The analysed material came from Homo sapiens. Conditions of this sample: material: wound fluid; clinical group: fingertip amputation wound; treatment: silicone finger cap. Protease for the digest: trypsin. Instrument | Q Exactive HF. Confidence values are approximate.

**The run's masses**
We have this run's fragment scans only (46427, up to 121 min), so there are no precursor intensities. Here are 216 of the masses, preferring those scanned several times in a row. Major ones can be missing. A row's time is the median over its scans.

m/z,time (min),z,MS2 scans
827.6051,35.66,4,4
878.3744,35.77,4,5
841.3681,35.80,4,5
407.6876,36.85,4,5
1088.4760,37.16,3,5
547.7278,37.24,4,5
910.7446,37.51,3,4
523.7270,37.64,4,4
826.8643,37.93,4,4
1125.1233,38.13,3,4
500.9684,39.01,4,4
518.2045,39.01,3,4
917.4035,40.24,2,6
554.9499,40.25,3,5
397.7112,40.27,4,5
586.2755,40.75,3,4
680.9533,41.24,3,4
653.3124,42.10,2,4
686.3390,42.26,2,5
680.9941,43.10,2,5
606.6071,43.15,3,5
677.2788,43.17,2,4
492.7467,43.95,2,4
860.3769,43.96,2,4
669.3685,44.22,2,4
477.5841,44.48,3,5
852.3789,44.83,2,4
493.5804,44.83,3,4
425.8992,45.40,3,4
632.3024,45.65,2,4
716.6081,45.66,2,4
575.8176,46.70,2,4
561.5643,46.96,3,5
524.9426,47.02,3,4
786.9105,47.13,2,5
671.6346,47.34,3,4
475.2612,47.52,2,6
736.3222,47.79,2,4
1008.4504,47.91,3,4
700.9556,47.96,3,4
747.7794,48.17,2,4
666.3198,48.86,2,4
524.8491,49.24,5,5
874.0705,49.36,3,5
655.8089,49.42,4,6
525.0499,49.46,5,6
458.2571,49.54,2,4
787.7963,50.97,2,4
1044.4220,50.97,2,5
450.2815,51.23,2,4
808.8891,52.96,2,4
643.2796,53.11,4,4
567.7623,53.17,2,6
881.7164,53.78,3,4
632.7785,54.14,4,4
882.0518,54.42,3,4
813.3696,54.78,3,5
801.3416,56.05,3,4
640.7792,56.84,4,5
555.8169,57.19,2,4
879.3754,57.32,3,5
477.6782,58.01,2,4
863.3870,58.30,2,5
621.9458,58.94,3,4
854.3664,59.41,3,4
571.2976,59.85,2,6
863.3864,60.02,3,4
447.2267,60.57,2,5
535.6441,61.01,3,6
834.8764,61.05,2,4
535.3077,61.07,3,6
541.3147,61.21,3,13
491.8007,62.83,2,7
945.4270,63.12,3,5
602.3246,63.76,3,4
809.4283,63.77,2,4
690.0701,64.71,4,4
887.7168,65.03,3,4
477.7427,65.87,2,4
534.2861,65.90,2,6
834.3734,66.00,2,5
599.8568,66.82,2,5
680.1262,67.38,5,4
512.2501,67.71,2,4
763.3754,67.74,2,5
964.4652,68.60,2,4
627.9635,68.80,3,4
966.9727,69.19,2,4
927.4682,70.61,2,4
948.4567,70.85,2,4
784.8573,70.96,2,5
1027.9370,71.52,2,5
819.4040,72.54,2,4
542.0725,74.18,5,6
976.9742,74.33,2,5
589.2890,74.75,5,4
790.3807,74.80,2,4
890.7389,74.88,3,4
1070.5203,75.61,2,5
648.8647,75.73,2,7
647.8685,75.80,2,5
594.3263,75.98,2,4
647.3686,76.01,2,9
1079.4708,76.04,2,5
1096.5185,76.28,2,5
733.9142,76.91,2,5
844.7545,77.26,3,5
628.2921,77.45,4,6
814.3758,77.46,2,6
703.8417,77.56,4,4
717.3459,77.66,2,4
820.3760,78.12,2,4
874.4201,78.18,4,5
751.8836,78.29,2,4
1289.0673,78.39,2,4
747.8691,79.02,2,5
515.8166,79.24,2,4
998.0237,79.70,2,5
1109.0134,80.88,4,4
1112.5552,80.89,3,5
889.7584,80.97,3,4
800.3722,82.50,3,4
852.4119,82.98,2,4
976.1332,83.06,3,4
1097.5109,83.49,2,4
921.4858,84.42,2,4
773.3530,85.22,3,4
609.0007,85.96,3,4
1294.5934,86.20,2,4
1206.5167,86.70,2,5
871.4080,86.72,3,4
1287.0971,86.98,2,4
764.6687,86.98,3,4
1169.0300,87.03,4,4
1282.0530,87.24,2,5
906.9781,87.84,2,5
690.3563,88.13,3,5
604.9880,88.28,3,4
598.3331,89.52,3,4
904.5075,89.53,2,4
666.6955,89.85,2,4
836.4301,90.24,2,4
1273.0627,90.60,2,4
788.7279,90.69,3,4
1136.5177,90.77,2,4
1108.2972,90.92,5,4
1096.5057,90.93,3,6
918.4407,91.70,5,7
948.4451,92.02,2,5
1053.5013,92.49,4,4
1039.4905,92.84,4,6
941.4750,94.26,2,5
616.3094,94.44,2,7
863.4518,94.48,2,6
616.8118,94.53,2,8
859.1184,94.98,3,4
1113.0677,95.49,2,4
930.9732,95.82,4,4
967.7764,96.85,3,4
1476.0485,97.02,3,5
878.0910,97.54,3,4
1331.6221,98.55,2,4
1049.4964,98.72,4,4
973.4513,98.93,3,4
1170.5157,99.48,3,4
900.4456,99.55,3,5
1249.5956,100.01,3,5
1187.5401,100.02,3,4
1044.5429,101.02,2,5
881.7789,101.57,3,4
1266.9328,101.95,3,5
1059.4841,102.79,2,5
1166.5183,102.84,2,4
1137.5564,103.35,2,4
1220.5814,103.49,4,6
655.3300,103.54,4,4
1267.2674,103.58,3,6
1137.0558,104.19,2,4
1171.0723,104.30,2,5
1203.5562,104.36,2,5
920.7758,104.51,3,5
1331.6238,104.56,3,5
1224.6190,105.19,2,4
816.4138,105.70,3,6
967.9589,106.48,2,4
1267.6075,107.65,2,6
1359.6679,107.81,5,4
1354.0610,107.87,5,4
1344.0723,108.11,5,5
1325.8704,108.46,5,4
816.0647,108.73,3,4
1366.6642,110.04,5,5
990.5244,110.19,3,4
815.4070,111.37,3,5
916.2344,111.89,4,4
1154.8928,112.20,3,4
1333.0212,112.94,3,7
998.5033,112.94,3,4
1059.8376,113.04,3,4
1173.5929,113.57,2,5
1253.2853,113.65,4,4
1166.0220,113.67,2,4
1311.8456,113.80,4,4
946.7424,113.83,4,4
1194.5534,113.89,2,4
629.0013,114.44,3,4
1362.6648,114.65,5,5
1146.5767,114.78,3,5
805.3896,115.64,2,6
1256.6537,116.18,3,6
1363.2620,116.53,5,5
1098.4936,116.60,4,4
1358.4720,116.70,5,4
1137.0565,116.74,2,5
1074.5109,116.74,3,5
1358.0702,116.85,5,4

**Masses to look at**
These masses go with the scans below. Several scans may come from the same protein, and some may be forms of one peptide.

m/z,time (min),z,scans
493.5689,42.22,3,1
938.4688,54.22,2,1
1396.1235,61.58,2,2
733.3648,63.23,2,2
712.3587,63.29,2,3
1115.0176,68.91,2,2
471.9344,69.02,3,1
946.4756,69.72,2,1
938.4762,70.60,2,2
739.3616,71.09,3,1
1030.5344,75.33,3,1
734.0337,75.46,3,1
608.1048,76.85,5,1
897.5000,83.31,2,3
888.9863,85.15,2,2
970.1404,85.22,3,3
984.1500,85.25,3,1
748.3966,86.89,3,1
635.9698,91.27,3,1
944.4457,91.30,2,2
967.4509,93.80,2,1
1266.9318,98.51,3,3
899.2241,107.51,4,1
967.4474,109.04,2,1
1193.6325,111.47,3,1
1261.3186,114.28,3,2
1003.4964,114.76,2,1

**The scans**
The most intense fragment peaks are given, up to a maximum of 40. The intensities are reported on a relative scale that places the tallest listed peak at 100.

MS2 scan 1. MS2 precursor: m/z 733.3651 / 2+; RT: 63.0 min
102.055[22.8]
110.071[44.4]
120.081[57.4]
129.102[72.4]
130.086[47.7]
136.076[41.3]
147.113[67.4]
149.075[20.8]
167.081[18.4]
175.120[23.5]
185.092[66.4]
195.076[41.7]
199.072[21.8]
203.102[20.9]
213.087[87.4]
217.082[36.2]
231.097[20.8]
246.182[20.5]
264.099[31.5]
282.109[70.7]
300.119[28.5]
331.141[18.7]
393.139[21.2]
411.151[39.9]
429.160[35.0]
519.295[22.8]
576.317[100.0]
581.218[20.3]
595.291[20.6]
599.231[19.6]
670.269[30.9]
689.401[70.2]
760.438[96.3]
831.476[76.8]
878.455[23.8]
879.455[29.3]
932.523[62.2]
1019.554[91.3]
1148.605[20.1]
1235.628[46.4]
Leading candidate: [+42.0106]-STSESTAALGC[+57.0215]LVK
Estimated confidence: 75%
Source protein: Immunoglobulin heavy constant gamma 2 (IGHG2, P01859) (or a close relative), if the peptide is right
Labelled peaks: 576.317 [y5] | 760.438 [y7] | 1019.554 [y10] | 213.087 [b2-18] | 831.476 [y8] | 129.102 [y1-18] | 689.401 [y6] | 147.113 [y1] | 932.523 [y9] | 130.086 [y1-17] | 1235.628 [y12] | 217.082 [internal SE] | 429.160 [b4-18] | 300.119 [b3-18] | 519.295 [y4] | 102.055 [a1] | 199.072 [internal SE-18] | 203.102 [a2] | 231.097 [b2] | 246.182 [y2] | 1148.605 [y11] | 331.141 [internal LGC[+57.0215]]

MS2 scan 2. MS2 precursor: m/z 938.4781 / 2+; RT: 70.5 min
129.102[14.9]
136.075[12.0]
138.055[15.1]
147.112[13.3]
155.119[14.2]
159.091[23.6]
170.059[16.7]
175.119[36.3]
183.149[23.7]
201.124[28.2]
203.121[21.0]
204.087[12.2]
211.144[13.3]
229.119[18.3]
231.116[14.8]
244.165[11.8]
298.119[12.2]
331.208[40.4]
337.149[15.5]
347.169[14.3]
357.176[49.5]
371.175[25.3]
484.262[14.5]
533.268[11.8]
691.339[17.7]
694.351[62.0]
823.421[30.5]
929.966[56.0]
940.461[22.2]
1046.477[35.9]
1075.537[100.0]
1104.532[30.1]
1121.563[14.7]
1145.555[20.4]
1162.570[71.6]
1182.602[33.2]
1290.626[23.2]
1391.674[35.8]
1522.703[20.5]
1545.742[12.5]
Leading candidate: unassigned

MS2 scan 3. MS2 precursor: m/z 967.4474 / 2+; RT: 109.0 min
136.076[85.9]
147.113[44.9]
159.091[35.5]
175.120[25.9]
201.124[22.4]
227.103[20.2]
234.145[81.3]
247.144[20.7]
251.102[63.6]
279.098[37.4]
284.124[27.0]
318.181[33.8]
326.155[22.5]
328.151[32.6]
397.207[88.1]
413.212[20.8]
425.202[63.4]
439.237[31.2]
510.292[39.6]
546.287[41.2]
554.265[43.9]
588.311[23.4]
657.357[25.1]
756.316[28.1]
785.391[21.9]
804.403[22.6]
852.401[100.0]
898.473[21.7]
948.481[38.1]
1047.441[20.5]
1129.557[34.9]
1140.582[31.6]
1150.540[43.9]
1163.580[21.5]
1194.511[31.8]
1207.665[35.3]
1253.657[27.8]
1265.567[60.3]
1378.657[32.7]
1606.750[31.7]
Leading candidate: [+27.9949]-TTPPMLDSDGSFFLYSK
Estimated confidence: 70%
Runners-up: TT[+27.9949]PPMLDSDGSFFLYSK (prob. 10%); T[+27.9949]TPPMLDSDGSFFLYSK (prob. 10%)
Source protein: Immunoglobulin heavy constant gamma 2 (IGHG2, P01859) (or a close relative)
Labelled peaks, taking the likeliest candidate: 852.401 [y15^2+] | 397.207 [y3] | 136.076 [immonium Y] | 234.145 [y2] | 251.102 [internal YS] | 425.202 [b4] | 1265.567 [y11] | 147.113 [y1] | 1150.540 [y10] | 554.265 [internal PPMLD] | 510.292 [y4] | 948.481 [y8] | 1378.657 [y12] | 328.151 [b3] | 1606.750 [y14] | 439.237 [internal PPML] | 657.357 [y5] | 326.155 [internal PPM]

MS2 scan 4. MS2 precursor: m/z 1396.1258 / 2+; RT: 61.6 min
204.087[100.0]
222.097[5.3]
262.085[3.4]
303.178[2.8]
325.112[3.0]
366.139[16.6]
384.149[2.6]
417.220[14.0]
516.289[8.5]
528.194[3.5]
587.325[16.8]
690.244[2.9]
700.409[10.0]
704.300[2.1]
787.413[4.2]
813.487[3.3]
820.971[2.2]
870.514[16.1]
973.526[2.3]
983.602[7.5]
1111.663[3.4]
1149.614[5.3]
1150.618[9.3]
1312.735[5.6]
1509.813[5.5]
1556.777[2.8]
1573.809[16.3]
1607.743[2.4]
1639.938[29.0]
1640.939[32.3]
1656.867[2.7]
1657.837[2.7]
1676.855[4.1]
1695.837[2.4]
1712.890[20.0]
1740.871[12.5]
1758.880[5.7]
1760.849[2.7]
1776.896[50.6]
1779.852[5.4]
Leading candidate: N[+1216.4229]M[+15.9949]SNQLGLLAVNQR at M+1
Estimated confidence: 90%
Source protein: Myeloperoxidase (MPO, P05164)
Labelled peaks: 204.087 [HexNAc] | 1776.896 [Y1] | 587.325 [y5] | 366.139 [HexHexNAc] | 1573.809 [Y0] | 870.514 [y8] | 417.220 [y3] | 700.409 [y6] | 516.289 [y4] | 983.602 [y9] | 1312.735 [y12] | 787.413 [Y0^2+] | 528.194 [Hex2HexNAc] | 262.085 [b2] | 1111.663 [y10] | 813.487 [y7] | 303.178 [y2] | 704.300 [b6]

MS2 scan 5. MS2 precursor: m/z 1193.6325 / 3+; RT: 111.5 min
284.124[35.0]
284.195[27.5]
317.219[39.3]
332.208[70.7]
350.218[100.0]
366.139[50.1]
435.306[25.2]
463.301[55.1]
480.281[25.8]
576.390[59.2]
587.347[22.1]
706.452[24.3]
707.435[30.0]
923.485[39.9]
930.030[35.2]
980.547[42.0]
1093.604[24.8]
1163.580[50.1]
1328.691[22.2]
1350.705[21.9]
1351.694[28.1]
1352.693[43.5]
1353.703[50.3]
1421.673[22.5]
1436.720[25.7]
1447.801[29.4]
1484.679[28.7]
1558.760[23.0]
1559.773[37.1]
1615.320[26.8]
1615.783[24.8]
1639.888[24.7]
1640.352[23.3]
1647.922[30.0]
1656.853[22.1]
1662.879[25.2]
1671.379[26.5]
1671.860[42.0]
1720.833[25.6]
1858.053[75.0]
Leading candidate: HVIILMTDGLHN[+0.9840]M[+15.9949]GGDPITVIDEIRDLLYIGK
Estimated confidence: 30%
Runners-up: HVIILMTDGLHNM[+15.9949]GGDPITVIDEIRDLLYIGK at M+1 (prob. 25%)
Source protein: Complement factor B (CFB, P00751), if the peptide is right
Labelled peaks, taking the likeliest candidate: 350.218 [b3] | 1858.053 [y16] | 332.208 [b3-18] | 576.390 [b5] | 463.301 [b4] | 1671.860 [y30^2+] | 923.485 [b8] | 317.219 [y3] | 707.435 [b6] | 1647.922 [y14] | 1447.801 [y12] | 1615.320 [y29^2+] | 480.281 [y4] | 1436.720 [y26^2+] | 435.306 [a4] | 1662.879 [y30-18^2+] | 1093.604 [b10] | 706.452 [y6] | 1558.760 [y28^2+] | 1328.691 [y24^2+]

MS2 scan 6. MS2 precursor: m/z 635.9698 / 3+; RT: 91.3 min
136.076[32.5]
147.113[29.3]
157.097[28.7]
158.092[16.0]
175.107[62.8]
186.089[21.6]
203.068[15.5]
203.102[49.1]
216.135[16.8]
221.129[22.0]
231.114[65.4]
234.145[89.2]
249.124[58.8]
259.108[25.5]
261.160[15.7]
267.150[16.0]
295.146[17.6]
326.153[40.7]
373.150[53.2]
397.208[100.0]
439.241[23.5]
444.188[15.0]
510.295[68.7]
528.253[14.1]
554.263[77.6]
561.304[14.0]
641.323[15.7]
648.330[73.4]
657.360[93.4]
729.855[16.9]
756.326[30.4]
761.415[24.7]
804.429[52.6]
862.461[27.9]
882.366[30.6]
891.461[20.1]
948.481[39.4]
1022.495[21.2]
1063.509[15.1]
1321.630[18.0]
Leading candidate: TTPPMLDSDGSFFLYSK
Estimated confidence: 99%
Source protein: Immunoglobulin heavy constant gamma 2 (IGHG2, P01859) (or a close relative)
Labelled peaks: 397.208 [b4] | 657.360 [y5] | 234.145 [y2] | 554.263 [internal PPMLD] | 510.295 [y4] | 175.107 [a2] | 804.429 [y6] | 203.102 [b2] | 326.153 [internal PPM] | 948.481 [y8] | 136.076 [immonium Y] | 147.113 [y1] | 439.241 [internal PPML] | 891.461 [y7] | 295.146 [internal FF] | 216.135 [y2-18] | 267.150 [internal FF-28] | 261.160 [internal FL] | 203.068 [internal DS] | 1063.509 [y9] | 528.253 [b5]

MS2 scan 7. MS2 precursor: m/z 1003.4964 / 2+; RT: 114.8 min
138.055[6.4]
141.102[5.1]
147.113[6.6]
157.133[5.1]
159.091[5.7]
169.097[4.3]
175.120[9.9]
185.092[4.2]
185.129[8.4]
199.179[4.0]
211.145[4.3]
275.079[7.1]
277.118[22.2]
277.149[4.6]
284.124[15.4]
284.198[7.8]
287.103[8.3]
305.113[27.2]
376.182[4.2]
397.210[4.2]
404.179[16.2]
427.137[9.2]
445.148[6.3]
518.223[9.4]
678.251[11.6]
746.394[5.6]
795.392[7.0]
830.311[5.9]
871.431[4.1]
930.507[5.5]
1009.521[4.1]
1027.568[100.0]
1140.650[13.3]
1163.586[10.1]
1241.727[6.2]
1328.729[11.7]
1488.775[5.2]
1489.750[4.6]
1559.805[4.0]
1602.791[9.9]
Leading candidate: [+42.0106]-DFVNC[+57.0215]STLPALNLASWR
Estimated confidence: 85%
Source protein: Myeloperoxidase (MPO, P05164)
Labelled peaks: 1027.568 [y9] | 305.113 [b2] | 277.118 [a2] | 404.179 [b3] | 1140.650 [y10] | 1328.729 [y12] | 678.251 [b5] | 175.120 [y1] | 1602.791 [y14] | 518.223 [b4] | 185.129 [internal AL] | 287.103 [b2-18] | 275.079 [internal NC[+57.0215]] | 159.091 [immonium W] | 746.394 [y6] | 930.507 [y8] | 1488.775 [y13] | 157.133 [internal AL-28] | 141.102 [internal PA-28] | 169.097 [internal PA] | 211.145 [internal LP] | 376.182 [a3]

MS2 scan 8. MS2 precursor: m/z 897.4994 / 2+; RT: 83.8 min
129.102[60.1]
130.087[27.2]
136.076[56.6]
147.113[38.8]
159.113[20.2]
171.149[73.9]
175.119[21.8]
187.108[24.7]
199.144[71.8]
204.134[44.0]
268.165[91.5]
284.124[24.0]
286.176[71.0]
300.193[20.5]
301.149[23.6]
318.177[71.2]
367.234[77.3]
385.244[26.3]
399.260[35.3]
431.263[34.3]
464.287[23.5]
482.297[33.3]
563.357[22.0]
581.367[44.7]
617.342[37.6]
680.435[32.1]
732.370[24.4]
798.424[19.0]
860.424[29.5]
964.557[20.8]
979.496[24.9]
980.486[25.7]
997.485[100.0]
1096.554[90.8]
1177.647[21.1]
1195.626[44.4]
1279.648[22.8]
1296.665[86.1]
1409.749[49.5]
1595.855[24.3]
Leading candidate: VVSVLTVVHQDWLNGK
Estimated confidence: 99%
Source protein: Immunoglobulin heavy constant gamma 2 (IGHG2, P01859)
Labelled peaks: 997.485 [y8] | 268.165 [b3-18] | 1096.554 [y9] | 1296.665 [y11] | 367.234 [b4-18] | 171.149 [a2] | 199.144 [b2] | 318.177 [y3] | 286.176 [b3] | 129.102 [y1-18] | 1409.749 [y12] | 581.367 [b6-18] | 1195.626 [y10] | 204.134 [y2] | 147.113 [y1] | 617.342 [y5] | 399.260 [internal VSVL] | 431.263 [y4] | 680.435 [b7-18] | 860.424 [y7] | 130.087 [y1-17] | 385.244 [b4] | 187.108 [y2-17] | 732.370 [y6] | 1595.855 [y14] | 301.149 [y3-17] | 1279.648 [y11-17] | 1177.647 [b11] | 300.193 [internal SVL] | 798.424 [y14^2+]

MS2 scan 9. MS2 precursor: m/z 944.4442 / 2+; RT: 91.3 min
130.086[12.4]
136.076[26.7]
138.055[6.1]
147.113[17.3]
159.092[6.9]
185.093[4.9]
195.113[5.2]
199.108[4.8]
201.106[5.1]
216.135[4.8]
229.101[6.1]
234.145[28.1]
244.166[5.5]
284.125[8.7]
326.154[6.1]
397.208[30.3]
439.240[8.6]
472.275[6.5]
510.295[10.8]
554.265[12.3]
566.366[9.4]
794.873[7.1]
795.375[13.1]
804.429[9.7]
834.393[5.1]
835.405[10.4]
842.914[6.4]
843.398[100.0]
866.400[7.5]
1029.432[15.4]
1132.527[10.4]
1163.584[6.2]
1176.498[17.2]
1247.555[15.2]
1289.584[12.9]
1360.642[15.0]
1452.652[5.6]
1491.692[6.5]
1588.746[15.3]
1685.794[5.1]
Compared with scan 6, this peptide measures about 18.01 Da lighter. The peaks in common include that scan's b4, y1, y2, y4 and y6.
Leading candidate: TTPPMLDS[-18.0106]DGSFFLYSK
Estimated confidence: 75%
Runners-up: TTPPMLD[-18.0106]SDGSFFLYSK (prob. 15%)
Source protein: Immunoglobulin heavy constant gamma 2 (IGHG2, P01859) (or a close relative)
Labelled peaks, taking the likeliest candidate: 843.398 [y15^2+] | 397.208 [b4] | 234.145 [y2] | 136.076 [immonium Y] | 147.113 [y1] | 1588.746 [y14] | 1247.555 [y11] | 1360.642 [y12] | 795.375 [y14^2+ isotope] | 130.086 [y1-17] | 554.265 [internal PPMLD] | 510.295 [y4] | 1132.527 [y10] | 804.429 [y6] | 439.240 [internal PPML] | 794.873 [y14^2+] | 1491.692 [b14] | 326.154 [internal PPM] | 229.101 [internal PM] | 195.113 [internal PP] | 201.106 [internal PM-28] | 1685.794 [y15] | 834.393 [y15-18^2+] | 185.093 [b2-18] | 216.135 [y2-18] | 199.108 [internal TP]

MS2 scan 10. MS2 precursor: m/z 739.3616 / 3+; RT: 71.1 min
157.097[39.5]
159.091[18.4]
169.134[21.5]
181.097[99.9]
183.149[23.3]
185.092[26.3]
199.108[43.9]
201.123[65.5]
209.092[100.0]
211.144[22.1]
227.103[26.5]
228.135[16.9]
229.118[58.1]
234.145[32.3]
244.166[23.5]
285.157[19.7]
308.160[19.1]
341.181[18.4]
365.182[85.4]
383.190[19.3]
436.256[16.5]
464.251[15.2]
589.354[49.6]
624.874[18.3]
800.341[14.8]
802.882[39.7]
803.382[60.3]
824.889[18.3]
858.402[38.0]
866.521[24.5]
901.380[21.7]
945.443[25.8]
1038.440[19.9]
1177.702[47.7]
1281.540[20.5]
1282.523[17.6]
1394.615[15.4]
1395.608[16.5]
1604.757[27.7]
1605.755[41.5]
Leading candidate: SPVGVQPILNEHTFC[+57.0215]VGM[+15.9949]SK
Estimated confidence: 30%
Source protein: Haptoglobin-related protein (HPR, P00739), if the peptide is right
Labelled peaks: 157.097 [a2] | 234.145 [y2] | 185.092 [b2] | 341.181 [b4] | 824.889 [y14^2+]

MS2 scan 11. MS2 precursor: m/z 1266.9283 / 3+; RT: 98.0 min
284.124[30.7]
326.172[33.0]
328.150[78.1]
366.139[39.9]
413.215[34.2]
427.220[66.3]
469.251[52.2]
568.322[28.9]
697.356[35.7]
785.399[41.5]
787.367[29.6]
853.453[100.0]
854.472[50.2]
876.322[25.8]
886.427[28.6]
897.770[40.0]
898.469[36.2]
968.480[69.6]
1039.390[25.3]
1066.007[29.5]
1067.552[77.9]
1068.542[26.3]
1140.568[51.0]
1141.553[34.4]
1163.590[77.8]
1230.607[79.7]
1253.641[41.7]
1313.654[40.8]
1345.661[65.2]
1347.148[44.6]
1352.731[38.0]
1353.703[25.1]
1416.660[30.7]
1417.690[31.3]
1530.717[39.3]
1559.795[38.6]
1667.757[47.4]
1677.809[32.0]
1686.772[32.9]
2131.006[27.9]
Leading candidate: TPEVTC[+57.0215]VVVDVSHEDPEVQFNWYVDGVEVHNAK at M+1
Estimated confidence: 85%
Source protein: Immunoglobulin heavy constant gamma 2 (IGHG2, P01859)
Labelled peaks: 853.453 [y8] | 1230.607 [y11] | 328.150 [b3] | 1067.552 [y10] | 968.480 [y9] | 427.220 [b4] | 469.251 [y4] | 1667.757 [b15] | 1530.717 [y13] | 697.356 [y6] | 326.172 [internal PEV] | 1677.809 [y14] | 787.367 [b7] | 1066.007 [y18^2+] | 568.322 [y5] | 886.427 [b8] | 2131.006 [y18]

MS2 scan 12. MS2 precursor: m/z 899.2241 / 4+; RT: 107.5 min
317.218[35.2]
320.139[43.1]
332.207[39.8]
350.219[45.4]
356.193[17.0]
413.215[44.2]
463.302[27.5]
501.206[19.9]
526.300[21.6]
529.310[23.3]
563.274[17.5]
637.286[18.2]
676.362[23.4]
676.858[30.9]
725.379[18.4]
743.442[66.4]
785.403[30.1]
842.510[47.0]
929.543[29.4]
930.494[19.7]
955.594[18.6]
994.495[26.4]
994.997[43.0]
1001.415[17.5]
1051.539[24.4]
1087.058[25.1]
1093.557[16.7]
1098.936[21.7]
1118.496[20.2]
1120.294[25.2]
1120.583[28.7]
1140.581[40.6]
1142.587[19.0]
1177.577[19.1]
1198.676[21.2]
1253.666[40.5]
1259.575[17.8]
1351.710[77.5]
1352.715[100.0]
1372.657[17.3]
Leading candidate: HVIILM[+15.9949]TDGLHNM[+15.9949]GGDPITVIDEIRDLLYIGK
Estimated confidence: 35%
Source protein: Complement factor B (CFB, P00751), if the peptide is right
Labelled peaks: 350.219 [b3] | 332.207 [b3-18] | 317.218 [y3] | 929.543 [y16^2+] | 463.302 [b4]

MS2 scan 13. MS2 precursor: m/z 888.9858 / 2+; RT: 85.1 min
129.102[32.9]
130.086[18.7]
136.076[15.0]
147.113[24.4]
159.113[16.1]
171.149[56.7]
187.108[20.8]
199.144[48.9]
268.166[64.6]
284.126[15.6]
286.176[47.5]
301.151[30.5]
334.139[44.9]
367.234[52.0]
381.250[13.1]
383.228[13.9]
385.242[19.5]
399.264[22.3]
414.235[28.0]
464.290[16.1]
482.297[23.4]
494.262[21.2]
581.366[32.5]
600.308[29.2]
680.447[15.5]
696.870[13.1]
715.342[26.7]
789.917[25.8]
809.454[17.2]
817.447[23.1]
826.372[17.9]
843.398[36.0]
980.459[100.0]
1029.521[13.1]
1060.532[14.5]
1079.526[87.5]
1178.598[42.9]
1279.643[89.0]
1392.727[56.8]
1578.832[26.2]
Relative to scan 8, the neutral mass is about 17.03 Da lighter. Shared peaks include that scan's b2, b3, b4 and y1. Shifted by that mass: that scan's y3 to 301.151, y4 to 414.235, y5 to 600.308, y6 to 715.342, y7 to 843.398.
Leading candidate: VVSVLTVVHQDWLN[-17.0265]GK
Estimated confidence: 60%
Source protein: Immunoglobulin heavy constant gamma 2 (IGHG2, P01859), if the peptide is right
Labelled peaks: 980.459 [y8] | 1279.643 [y11] | 1079.526 [y9] | 268.166 [b3-18] | 1392.727 [y12] | 171.149 [a2] | 367.234 [b4-18] | 199.144 [b2] | 286.176 [b3] | 1178.598 [y10] | 843.398 [y7] | 129.102 [y1-18] | 581.366 [b6-18] | 301.151 [y3] | 600.308 [y5] | 414.235 [y4] | 715.342 [y6] | 1578.832 [y14] | 789.917 [y14^2+] | 147.113 [y1] | 187.108 [y2-17] | 385.242 [b4] | 130.086 [y1-17] | 826.372 [y7-17] | 284.126 [y3-17] | 696.870 [y12^2+]

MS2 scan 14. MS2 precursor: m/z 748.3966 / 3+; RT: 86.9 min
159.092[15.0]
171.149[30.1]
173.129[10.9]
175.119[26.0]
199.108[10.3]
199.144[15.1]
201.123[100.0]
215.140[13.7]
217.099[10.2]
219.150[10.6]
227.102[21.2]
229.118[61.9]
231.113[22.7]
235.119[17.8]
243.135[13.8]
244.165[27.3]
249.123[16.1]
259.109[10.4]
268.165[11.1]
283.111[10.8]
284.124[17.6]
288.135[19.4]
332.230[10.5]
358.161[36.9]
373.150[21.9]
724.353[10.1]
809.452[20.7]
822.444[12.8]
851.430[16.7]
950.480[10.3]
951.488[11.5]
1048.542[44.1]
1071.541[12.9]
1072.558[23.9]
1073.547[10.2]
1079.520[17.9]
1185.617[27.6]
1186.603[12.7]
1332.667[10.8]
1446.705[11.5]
Leading candidate: DLEIEVVLFHPNYNIN[+0.9840]GKK
Estimated confidence: 70%
Runners-up: DLEIEVVLFHPNYN[+0.9840]INGKK (prob. 10%); DLEIEVVLFHPN[+0.9840]YNINGKK (prob. 10%)
Source protein: Complement factor B (CFB, P00751)
Labelled peaks, taking the likeliest candidate: 201.123 [a2] | 229.118 [b2] | 1048.542 [y9] | 358.161 [b3] | 822.444 [y14^2+] | 951.488 [y8] | 1332.667 [y11] | 332.230 [y3]

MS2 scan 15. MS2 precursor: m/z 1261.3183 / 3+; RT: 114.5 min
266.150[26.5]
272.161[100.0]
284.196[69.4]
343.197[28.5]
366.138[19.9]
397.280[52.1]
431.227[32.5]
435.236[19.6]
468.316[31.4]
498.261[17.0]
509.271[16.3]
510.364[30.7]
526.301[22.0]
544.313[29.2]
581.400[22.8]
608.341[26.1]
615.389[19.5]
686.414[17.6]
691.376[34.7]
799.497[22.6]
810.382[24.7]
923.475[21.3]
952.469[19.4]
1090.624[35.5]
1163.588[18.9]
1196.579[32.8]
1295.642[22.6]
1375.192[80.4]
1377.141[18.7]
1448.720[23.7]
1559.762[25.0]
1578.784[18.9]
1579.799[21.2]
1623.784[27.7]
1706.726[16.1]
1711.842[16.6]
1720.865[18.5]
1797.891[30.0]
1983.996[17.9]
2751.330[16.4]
Leading candidate: TVAAPSVFIFPPSDEQLK[+57.0215]SGTASVVC[+57.0215]LLNNFYPR
Estimated confidence: 25%
Runners-up: TVAAPSVFIFPPSDE[+57.0215]QLKSGTASVVC[+57.0215]LLNNFYPR (prob. 5%); TVAAPSVFIFPPSD[+57.0215]EQLKSGTASVVC[+57.0215]LLNNFYPR (prob. 5%)
Source protein: Immunoglobulin kappa light chain (P0DOX7) (or a close relative), if the peptide is right
Labelled peaks, taking the likeliest candidate: 272.161 [b3] | 1375.192 [y24^2+] | 691.376 [internal PSVFIF] | 1196.579 [y9] | 431.227 [internal PSVF] | 1797.891 [y16] | 544.313 [internal PSVFI] | 343.197 [b4] | 608.341 [b7-18] | 810.382 [y6] | 1448.720 [y25^2+] | 1295.642 [y10] | 923.475 [y7] | 435.236 [y3] | 1578.784 [y27^2+] | 1711.842 [y30-17^2+] | 509.271 [b6-18]

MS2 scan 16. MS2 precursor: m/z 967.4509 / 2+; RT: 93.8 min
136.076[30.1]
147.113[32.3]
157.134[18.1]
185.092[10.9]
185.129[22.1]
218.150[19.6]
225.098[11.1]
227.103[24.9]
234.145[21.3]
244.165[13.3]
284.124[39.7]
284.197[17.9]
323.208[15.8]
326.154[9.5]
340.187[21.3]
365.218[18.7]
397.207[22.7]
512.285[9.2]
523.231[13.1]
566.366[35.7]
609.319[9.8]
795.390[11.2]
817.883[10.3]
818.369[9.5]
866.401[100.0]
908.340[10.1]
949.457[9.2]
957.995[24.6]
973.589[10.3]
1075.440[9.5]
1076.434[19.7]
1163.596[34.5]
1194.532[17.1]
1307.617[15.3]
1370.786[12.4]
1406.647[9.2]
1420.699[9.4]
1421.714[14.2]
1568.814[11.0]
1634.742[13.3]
Leading candidate: TTPPMLDSDGS[+27.9949]FFLYSK
Estimated confidence: 20%
Runners-up: TTPPMLDS[+27.9949]DGSFFLYSK (prob. 20%)
Source protein: Immunoglobulin heavy constant gamma 2 (IGHG2, P01859) (or a close relative), if the peptide is right
Labelled peaks, taking the likeliest candidate: 866.401 [y15^2+] | 147.113 [y1] | 136.076 [immonium Y] | 397.207 [b4] | 234.145 [y2] | 1634.742 [y14] | 185.092 [b2-18] | 326.154 [internal PPM] | 1406.647 [y12]

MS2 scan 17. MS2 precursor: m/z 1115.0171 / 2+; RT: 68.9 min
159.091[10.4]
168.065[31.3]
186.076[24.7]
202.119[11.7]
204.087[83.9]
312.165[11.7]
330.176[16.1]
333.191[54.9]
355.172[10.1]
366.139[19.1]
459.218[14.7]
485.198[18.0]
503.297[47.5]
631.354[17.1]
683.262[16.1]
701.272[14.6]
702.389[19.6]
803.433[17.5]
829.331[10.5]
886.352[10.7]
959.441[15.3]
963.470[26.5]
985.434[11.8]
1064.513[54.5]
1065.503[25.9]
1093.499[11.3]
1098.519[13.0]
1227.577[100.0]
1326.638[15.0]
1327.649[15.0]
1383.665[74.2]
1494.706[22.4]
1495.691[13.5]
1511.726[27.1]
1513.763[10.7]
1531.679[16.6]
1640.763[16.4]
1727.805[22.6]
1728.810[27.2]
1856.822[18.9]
Leading candidate: AGSR[+0.9840]ESEQGVYTC[+57.0215]TAQGIWK
Estimated confidence: 90%
Source protein: Complement C1r subcomponent (C1R, P00736)
Labelled peaks: 1227.577 [y10] | 1383.665 [y12] | 333.191 [y2] | 1064.513 [y9] | 503.297 [y4] | 1728.810 [y15 isotope] | 1511.726 [y13] | 963.470 [y8] | 1727.805 [y15] | 1494.706 [y13-17] | 702.389 [y6] | 1856.822 [y16] | 485.198 [b5-17] | 803.433 [y7] | 631.354 [y5] | 1640.763 [y14] | 1327.649 [y11 isotope] | 1326.638 [y11] | 701.272 [b7-17] | 886.352 [b9-17] | 829.331 [b8-17] | 159.091 [immonium W] | 355.172 [b4-18]

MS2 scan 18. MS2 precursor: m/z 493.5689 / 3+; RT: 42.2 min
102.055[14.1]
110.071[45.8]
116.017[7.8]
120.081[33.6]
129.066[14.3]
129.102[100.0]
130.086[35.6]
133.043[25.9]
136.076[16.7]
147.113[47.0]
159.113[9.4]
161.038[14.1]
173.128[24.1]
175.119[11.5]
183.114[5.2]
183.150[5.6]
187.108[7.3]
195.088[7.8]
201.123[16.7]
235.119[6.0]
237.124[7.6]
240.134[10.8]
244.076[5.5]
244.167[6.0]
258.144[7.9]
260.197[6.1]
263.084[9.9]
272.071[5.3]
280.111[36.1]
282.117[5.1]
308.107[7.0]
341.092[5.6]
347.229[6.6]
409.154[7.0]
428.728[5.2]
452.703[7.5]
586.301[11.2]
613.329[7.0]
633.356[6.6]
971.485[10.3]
Leading candidate: C[+57.0215]FTVDDKEHSIK
Estimated confidence: 99%
Source protein: Complement factor B (CFB, P00751)
Labelled peaks: 129.102 [y1-18] | 147.113 [y1] | 110.071 [immonium H] | 280.111 [a2] | 130.086 [y1-17] | 120.081 [immonium F] | 133.043 [a1] | 173.128 [internal TV-28] | 201.123 [internal TV] | 102.055 [immonium E] | 586.301 [y10^2+] | 240.134 [internal KE-18] | 971.485 [y8] | 258.144 [internal KE] | 613.329 [y5] | 409.154 [b3] | 308.107 [b2] | 347.229 [y3] | 260.197 [y2] | 183.114 [internal TV-18] | 428.728 [y7^2+]

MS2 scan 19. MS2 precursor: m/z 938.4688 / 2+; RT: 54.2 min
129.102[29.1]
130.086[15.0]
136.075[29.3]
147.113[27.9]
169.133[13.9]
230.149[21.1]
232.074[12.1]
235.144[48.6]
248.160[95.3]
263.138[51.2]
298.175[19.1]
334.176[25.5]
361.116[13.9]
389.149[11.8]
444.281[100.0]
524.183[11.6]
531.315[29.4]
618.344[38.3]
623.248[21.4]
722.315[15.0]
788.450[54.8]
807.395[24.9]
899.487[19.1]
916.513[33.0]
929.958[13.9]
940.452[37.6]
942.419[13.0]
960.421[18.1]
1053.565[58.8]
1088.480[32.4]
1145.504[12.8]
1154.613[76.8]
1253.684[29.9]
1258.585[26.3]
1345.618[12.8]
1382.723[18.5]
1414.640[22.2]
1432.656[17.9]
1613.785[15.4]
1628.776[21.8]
Leading candidate: VYAC[+57.0215]EVTHQGLSSPVTK
Estimated confidence: 99%
Source protein: Immunoglobulin kappa light chain (P0DOX7) (or a close relative)
Labelled peaks: 444.281 [y4] | 248.160 [y2] | 1154.613 [y11] | 1053.565 [y10] | 788.450 [y8] | 263.138 [b2] | 235.144 [a2] | 618.344 [y6] | 916.513 [y9] | 1088.480 [b9] | 1253.684 [y12] | 531.315 [y5] | 136.075 [immonium Y] | 129.102 [y1-18] | 147.113 [y1] | 1258.585 [b11] | 334.176 [b3] | 807.395 [y15^2+] | 1414.640 [b13-18] | 1628.776 [b15] | 623.248 [b5] | 230.149 [y2-18] | 899.487 [y9-17] | 298.175 [internal PVT] | 1382.723 [y13] | 960.421 [b8] | 1432.656 [b13] | 1613.785 [y15] | 722.315 [b6] | 130.086 [y1-17] | 929.958 [p-17^2+] | 361.116 [internal AC[+57.0215]E] | 942.419 [b8-18] | 1145.504 [b10] | 1345.618 [b12] | 232.074 [internal AC[+57.0215]] | 389.149 [internal C[+57.0215]EV] | 524.183 [internal YAC[+57.0215]E]

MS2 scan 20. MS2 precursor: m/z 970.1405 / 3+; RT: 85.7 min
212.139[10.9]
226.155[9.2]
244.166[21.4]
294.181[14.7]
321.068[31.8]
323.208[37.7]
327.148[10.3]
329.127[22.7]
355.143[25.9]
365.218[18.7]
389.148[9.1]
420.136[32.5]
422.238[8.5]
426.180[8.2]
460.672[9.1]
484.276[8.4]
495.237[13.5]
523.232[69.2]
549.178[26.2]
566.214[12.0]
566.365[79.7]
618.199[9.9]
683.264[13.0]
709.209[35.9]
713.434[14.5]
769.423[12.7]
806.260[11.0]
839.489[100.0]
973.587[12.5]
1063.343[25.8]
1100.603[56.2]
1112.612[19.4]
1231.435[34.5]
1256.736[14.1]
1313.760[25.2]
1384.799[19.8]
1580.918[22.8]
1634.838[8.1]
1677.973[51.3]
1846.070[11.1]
Leading candidate: C[+57.0215]C[+57.0215]VEC[+57.0215]PPC[+57.0215]PAPPVAGPSVFLFPPKPK
Estimated confidence: 99%
Source protein: Immunoglobulin heavy constant gamma 2 (IGHG2, P01859)
Labelled peaks: 839.489 [y16^2+] | 566.365 [y5] | 523.232 [internal PPC[+57.0215]PA] | 1100.603 [y21^2+] | 1677.973 [y16] | 323.208 [internal PPK] | 709.209 [b5] | 1231.435 [b10] | 420.136 [b3] | 321.068 [b2] | 549.178 [b4] | 355.143 [internal C[+57.0215]PP] | 1063.343 [b8] | 1313.760 [y12] | 1580.918 [y15] | 329.127 [internal C[+57.0215]PA] | 244.166 [y2] | 1384.799 [y13] | 365.218 [internal APPV] | 294.181 [internal PPV] | 713.434 [y6] | 1256.736 [y11] | 973.587 [y8] | 1846.070 [y18] | 806.260 [b6] | 226.155 [y2-18] | 389.148 [internal C[+57.0215]VE] | 422.238 [internal PPVAG] | 426.180 [internal PC[+57.0215]PA]

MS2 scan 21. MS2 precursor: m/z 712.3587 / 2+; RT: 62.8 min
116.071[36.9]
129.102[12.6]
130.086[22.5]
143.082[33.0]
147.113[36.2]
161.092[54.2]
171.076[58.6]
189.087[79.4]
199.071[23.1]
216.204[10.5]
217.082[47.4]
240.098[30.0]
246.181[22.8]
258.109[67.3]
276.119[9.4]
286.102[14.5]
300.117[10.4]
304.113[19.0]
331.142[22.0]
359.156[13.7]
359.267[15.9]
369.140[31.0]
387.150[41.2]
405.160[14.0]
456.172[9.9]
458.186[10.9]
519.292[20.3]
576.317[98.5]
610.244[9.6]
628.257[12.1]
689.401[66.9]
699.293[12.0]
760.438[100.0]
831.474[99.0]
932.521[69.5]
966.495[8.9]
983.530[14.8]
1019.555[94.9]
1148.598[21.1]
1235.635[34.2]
Leading candidate: STSESTAALGC[+57.0215]LVK
Estimated confidence: 99%
Source protein: Immunoglobulin heavy constant gamma 2 (IGHG2, P01859) (or a close relative)
Labelled peaks: 760.438 [y7] | 831.474 [y8] | 576.317 [y5] | 1019.555 [y10] | 189.087 [b2] | 932.521 [y9] | 258.109 [b3-18] | 689.401 [y6] | 171.076 [b2-18] | 161.092 [a2] | 217.082 [internal SE] | 387.150 [b4-18] | 147.113 [y1] | 1235.635 [y12] | 143.082 [internal AA] | 199.071 [internal SE-18] | 246.181 [y2] | 130.086 [y1-17] | 331.142 [internal LGC[+57.0215]] | 1148.598 [y11] | 519.292 [y4] | 304.113 [internal SES] | 359.267 [y3] | 286.102 [internal SES-18] | 405.160 [b4] | 129.102 [y1-18] | 276.119 [b3]

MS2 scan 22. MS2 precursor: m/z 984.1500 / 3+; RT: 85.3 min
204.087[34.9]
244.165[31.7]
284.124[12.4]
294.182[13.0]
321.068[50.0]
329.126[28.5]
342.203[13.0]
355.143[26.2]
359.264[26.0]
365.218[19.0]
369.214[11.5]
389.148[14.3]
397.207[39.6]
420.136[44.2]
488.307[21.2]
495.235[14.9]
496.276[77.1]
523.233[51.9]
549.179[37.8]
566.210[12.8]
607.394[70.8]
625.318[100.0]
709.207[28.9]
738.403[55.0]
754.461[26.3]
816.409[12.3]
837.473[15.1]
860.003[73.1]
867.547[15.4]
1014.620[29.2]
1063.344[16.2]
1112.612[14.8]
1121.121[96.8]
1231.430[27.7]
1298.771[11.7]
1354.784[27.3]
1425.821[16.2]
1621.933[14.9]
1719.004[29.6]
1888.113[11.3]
Leading candidate: C[+57.0215]C[+57.0215]VEC[+57.0215]PPC[+57.0215]PAPPVAGPSVFLFPPK[+42.0470]PK
Estimated confidence: 35%
Source protein: Immunoglobulin heavy constant gamma 2 (IGHG2, P01859), if the peptide is right
Labelled peaks: 523.233 [internal PPC[+57.0215]PA] | 321.068 [b2] | 420.136 [b3] | 549.179 [b4] | 244.165 [y2] | 709.207 [b5] | 329.126 [internal C[+57.0215]PA] | 1231.430 [b10] | 754.461 [y14-18^2+] | 355.143 [internal C[+57.0215]PP] | 365.218 [internal APPV] | 1063.344 [b8] | 1112.612 [y21-18^2+] | 389.148 [internal C[+57.0215]VE] | 294.182 [internal PPV] | 1298.771 [y11] | 1888.113 [y18]

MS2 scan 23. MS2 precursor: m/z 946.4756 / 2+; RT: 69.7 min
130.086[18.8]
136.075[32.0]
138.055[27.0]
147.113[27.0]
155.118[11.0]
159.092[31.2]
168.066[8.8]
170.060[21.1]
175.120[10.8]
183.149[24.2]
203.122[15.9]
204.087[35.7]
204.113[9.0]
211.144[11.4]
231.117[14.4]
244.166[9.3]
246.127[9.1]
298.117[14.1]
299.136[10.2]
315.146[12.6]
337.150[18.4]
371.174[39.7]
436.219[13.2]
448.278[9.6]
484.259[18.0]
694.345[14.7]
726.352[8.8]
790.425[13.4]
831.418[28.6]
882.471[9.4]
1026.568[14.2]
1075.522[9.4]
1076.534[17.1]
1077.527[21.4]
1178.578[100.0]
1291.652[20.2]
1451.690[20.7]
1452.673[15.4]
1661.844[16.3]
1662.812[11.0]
Leading candidate: VMPIC[+57.0215]LPSK[+58.0055]NYAEVGR
Estimated confidence: 35%
Source protein: Haptoglobin-related protein (HPR, P00739), if the peptide is right
Labelled peaks: 1178.578 [y10] | 371.174 [internal PIC[+57.0215]] | 136.075 [immonium Y] | 831.418 [y14^2+] | 1451.690 [y12] | 1291.652 [y11] | 484.259 [internal PIC[+57.0215]L] | 1661.844 [y14] | 203.122 [a2] | 694.345 [y6] | 231.117 [b2] | 175.120 [y1] | 726.352 [y12^2+]

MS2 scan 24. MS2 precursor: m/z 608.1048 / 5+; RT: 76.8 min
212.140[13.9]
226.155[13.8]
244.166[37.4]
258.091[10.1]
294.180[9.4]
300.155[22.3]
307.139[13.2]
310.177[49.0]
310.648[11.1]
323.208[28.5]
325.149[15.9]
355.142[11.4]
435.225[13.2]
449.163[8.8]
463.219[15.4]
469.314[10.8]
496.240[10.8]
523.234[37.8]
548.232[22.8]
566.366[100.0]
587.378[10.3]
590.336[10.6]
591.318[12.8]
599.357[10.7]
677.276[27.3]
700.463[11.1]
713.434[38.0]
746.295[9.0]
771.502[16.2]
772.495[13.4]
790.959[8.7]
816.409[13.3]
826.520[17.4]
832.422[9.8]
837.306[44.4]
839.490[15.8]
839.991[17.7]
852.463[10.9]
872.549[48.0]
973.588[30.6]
Against scan 20, this peptide measures about 128.09 Da heavier. The peaks in common include that scan's y2, y5, y6, y8 and y16^2+. Moved by the same mass: scan 20's b2 to 449.163 (b3 here), b3 to 548.232 (b4 here), b4 to 677.276 (b5 here), b5 to 837.306 (b6 here).
Leading candidate: KC[+57.0215]C[+57.0215]VEC[+57.0215]PPC[+57.0215]PAPPVAGPSVFLFPPKPK
Estimated confidence: 90%
Source protein: Immunoglobulin heavy constant gamma 2 (IGHG2, P01859)
Labelled peaks: 566.366 [y5] | 837.306 [b6] | 713.434 [y6] | 523.234 [internal PPC[+57.0215]PA] | 244.166 [y2] | 973.588 [y8] | 323.208 [internal PPK] | 677.276 [b5] | 548.232 [b4] | 839.991 [y16^2+ isotope] | 826.520 [y7] | 839.490 [y16^2+] | 226.155 [y2-18] | 355.142 [internal C[+57.0215]PP] | 469.314 [y4] | 258.091 [internal C[+57.0215]P] | 294.180 [internal PPV] | 449.163 [b3] | 790.959 [y15^2+]

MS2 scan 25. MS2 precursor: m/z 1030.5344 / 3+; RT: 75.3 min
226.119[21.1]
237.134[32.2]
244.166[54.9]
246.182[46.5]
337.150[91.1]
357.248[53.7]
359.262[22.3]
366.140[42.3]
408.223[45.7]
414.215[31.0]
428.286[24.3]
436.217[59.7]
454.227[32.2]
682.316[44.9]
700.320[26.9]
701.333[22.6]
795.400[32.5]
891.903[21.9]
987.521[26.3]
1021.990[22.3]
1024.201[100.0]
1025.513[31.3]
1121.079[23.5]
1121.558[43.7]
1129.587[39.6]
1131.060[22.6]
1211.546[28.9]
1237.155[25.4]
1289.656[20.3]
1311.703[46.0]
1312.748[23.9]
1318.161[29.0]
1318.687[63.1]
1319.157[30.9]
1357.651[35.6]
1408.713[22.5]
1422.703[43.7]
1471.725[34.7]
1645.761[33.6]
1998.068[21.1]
Leading candidate: EPQVYTLPPSREEMTK[+42.0470]NQVSLTC[+57.0215]LVK
Estimated confidence: 30%
Source protein: Immunoglobulin heavy constant gamma 2 (IGHG2, P01859) (or a close relative), if the peptide is right
Labelled peaks: 337.150 [b3-18] | 1318.687 [y22^2+] | 436.217 [b4-18] | 246.182 [y2] | 1121.558 [y19-17^2+] | 1422.703 [b24^2+] | 1357.651 [b23-17^2+] | 454.227 [b4] | 1025.513 [b9] | 700.320 [b6-18] | 987.521 [y25^3+] | 1237.155 [y21^2+] | 1121.079 [y19-18^2+] | 359.262 [y3]

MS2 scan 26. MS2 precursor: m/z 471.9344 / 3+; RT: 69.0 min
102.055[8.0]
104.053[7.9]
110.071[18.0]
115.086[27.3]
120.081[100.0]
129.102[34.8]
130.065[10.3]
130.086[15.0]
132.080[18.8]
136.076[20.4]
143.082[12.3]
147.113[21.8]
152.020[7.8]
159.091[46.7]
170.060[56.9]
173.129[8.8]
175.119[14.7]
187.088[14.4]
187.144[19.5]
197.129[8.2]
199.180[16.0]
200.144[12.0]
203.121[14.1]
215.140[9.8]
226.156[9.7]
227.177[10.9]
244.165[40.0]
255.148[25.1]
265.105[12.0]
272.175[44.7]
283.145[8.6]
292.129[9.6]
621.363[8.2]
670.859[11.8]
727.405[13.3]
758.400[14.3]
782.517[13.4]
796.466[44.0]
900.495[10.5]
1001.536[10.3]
Leading candidate: WILTAAHTLYPK
Estimated confidence: 85%
Source protein: Complement C1r subcomponent (C1R, P00736) (or a close relative)
Labelled peaks: 159.091 [immonium W] | 272.175 [a2] | 244.165 [y2] | 129.102 [y1-18] | 147.113 [y1] | 136.076 [immonium Y] | 110.071 [immonium H] | 130.086 [y1-17] | 900.495 [y8] | 1001.536 [y9] | 226.156 [y2-18] | 621.363 [y5]

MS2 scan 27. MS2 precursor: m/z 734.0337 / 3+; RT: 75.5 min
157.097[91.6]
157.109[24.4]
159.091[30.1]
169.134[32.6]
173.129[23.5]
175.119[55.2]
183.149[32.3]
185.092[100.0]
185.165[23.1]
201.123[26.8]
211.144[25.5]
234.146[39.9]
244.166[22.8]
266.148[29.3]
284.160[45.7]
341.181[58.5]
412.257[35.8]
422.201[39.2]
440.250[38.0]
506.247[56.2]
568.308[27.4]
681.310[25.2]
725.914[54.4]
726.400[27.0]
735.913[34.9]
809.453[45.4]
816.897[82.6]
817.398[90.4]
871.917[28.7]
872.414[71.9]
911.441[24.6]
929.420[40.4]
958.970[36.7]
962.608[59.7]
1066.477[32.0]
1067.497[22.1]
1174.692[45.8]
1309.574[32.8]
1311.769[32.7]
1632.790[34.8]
Leading candidate: SPVGVQPILNEHTFC[+57.0215]VGMSK
Estimated confidence: 99%
Source protein: Haptoglobin-related protein (HPR, P00739)
Labelled peaks: 185.092 [b2] | 157.097 [a2] | 817.398 [y14^2+ isotope] | 816.897 [y14^2+] | 872.414 [y15-17^2+] | 341.181 [b4] | 284.160 [b3] | 929.420 [y8] | 234.146 [y2] | 422.201 [y4] | 440.250 [b5] | 958.970 [y17^2+] | 412.257 [a5] | 1632.790 [y14] | 1309.574 [y11] | 183.149 [internal PI-28] | 1066.477 [y9] | 266.148 [b3-18] | 871.917 [y15-18^2+] | 568.308 [b6] | 211.144 [internal PI] | 681.310 [y6]

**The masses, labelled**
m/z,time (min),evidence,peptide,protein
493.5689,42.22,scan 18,C[+57.0215]FTVDDKEHSIK,CFB
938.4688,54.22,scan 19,VYAC[+57.0215]EVTHQGLSSPVTK,Immunoglobulin kappa light chain (P0DOX7) (or a close relative)
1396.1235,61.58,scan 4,N[+1216.4229]M[+15.9949]SNQLGLLAVNQR at M+1,MPO
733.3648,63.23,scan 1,[+42.0106]-STSESTAALGC[+57.0215]LVK (uncertain),"IGHG2 (or a close relative), if the peptide is right"
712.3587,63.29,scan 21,STSESTAALGC[+57.0215]LVK,IGHG2 (or a close relative)
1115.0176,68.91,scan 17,AGSR[+0.9840]ESEQGVYTC[+57.0215]TAQGIWK,C1R
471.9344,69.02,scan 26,WILTAAHTLYPK,C1R (or a close relative)
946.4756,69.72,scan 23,VMPIC[+57.0215]LPSK[+58.0055]NYAEVGR (only a guess),"HPR, if the peptide is right"
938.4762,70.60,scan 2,no label,-
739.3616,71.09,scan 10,SPVGVQPILNEHTFC[+57.0215]VGM[+15.9949]SK (only a guess),"HPR, if the peptide is right"
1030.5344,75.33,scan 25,EPQVYTLPPSREEMTK[+42.0470]NQVSLTC[+57.0215]LVK (only a guess),"IGHG2 (or a close relative), if the peptide is right"
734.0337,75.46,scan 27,SPVGVQPILNEHTFC[+57.0215]VGMSK,HPR
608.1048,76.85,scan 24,KC[+57.0215]C[+57.0215]VEC[+57.0215]PPC[+57.0215]PAPPVAGPSVFLFPPKPK,IGHG2
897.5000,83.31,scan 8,VVSVLTVVHQDWLNGK,IGHG2
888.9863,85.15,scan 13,VVSVLTVVHQDWLN[-17.0265]GK (uncertain),"IGHG2, if the peptide is right"
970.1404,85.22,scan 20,C[+57.0215]C[+57.0215]VEC[+57.0215]PPC[+57.0215]PAPPVAGPSVFLFPPKPK,IGHG2
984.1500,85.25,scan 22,C[+57.0215]C[+57.0215]VEC[+57.0215]PPC[+57.0215]PAPPVAGPSVFLFPPK[+42.0470]PK (only a guess),"IGHG2, if the peptide is right"
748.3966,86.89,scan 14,DLEIEVVLFHPNYNIN[+0.9840]GKK (site uncertain),CFB
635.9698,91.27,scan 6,TTPPMLDSDGSFFLYSK,IGHG2 (or a close relative)
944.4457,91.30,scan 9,TTPPMLDS[-18.0106]DGSFFLYSK (site uncertain),IGHG2 (or a close relative)
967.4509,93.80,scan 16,TTPPMLDSDGS[+27.9949]FFLYSK (only a guess),"IGHG2 (or a close relative), if the peptide is right"
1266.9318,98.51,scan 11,TPEVTC[+57.0215]VVVDVSHEDPEVQFNWYVDGVEVHNAK at M+1,IGHG2
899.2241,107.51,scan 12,HVIILM[+15.9949]TDGLHNM[+15.9949]GGDPITVIDEIRDLLYIGK (only a guess),"CFB, if the peptide is right"
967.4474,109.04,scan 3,[+27.9949]-TTPPMLDSDGSFFLYSK (site uncertain),IGHG2 (or a close relative)
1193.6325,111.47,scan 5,HVIILMTDGLHN[+0.9840]M[+15.9949]GGDPITVIDEIRDLLYIGK (only a guess),"CFB, if the peptide is right"
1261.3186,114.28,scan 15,TVAAPSVFIFPPSDEQLK[+57.0215]SGTASVVC[+57.0215]LLNNFYPR (only a guess),"Immunoglobulin kappa light chain (P0DOX7) (or a close relative), if the peptide is right"
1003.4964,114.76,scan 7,[+42.0106]-DFVNC[+57.0215]STLPALNLASWR,MPO

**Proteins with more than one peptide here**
- Scans 3, 6, 8, 9, 11, 20, 21 and 24: 6 peptides of Immunoglobulin heavy constant gamma 2 (IGHG2, P01859). These scans cover residues 17-30, 101-127, 135-167, 181-196 and 272-288 of its 395 residues. 2 of the peptides could also come from a close relative. Scans 1, 13, 16, 22 and 25 may belong here too.
- Scans 4 and 7: 2 peptides of Myeloperoxidase (MPO, P05164). These scans cover residues 355-368 and 726-742 of its 745 residues.
- Scans 14 and 18: 2 peptides of Complement factor B (CFB, P00751). These scans cover residues 527-538 and 547-565 of its 764 residues. Scans 5 and 12 may belong here too.
- Scans 17 and 26: 2 peptides of Complement C1r subcomponent (C1R, P00736). These scans cover residues 417-436 and 496-507 of its 705 residues. 1 of the peptides could also come from a close relative.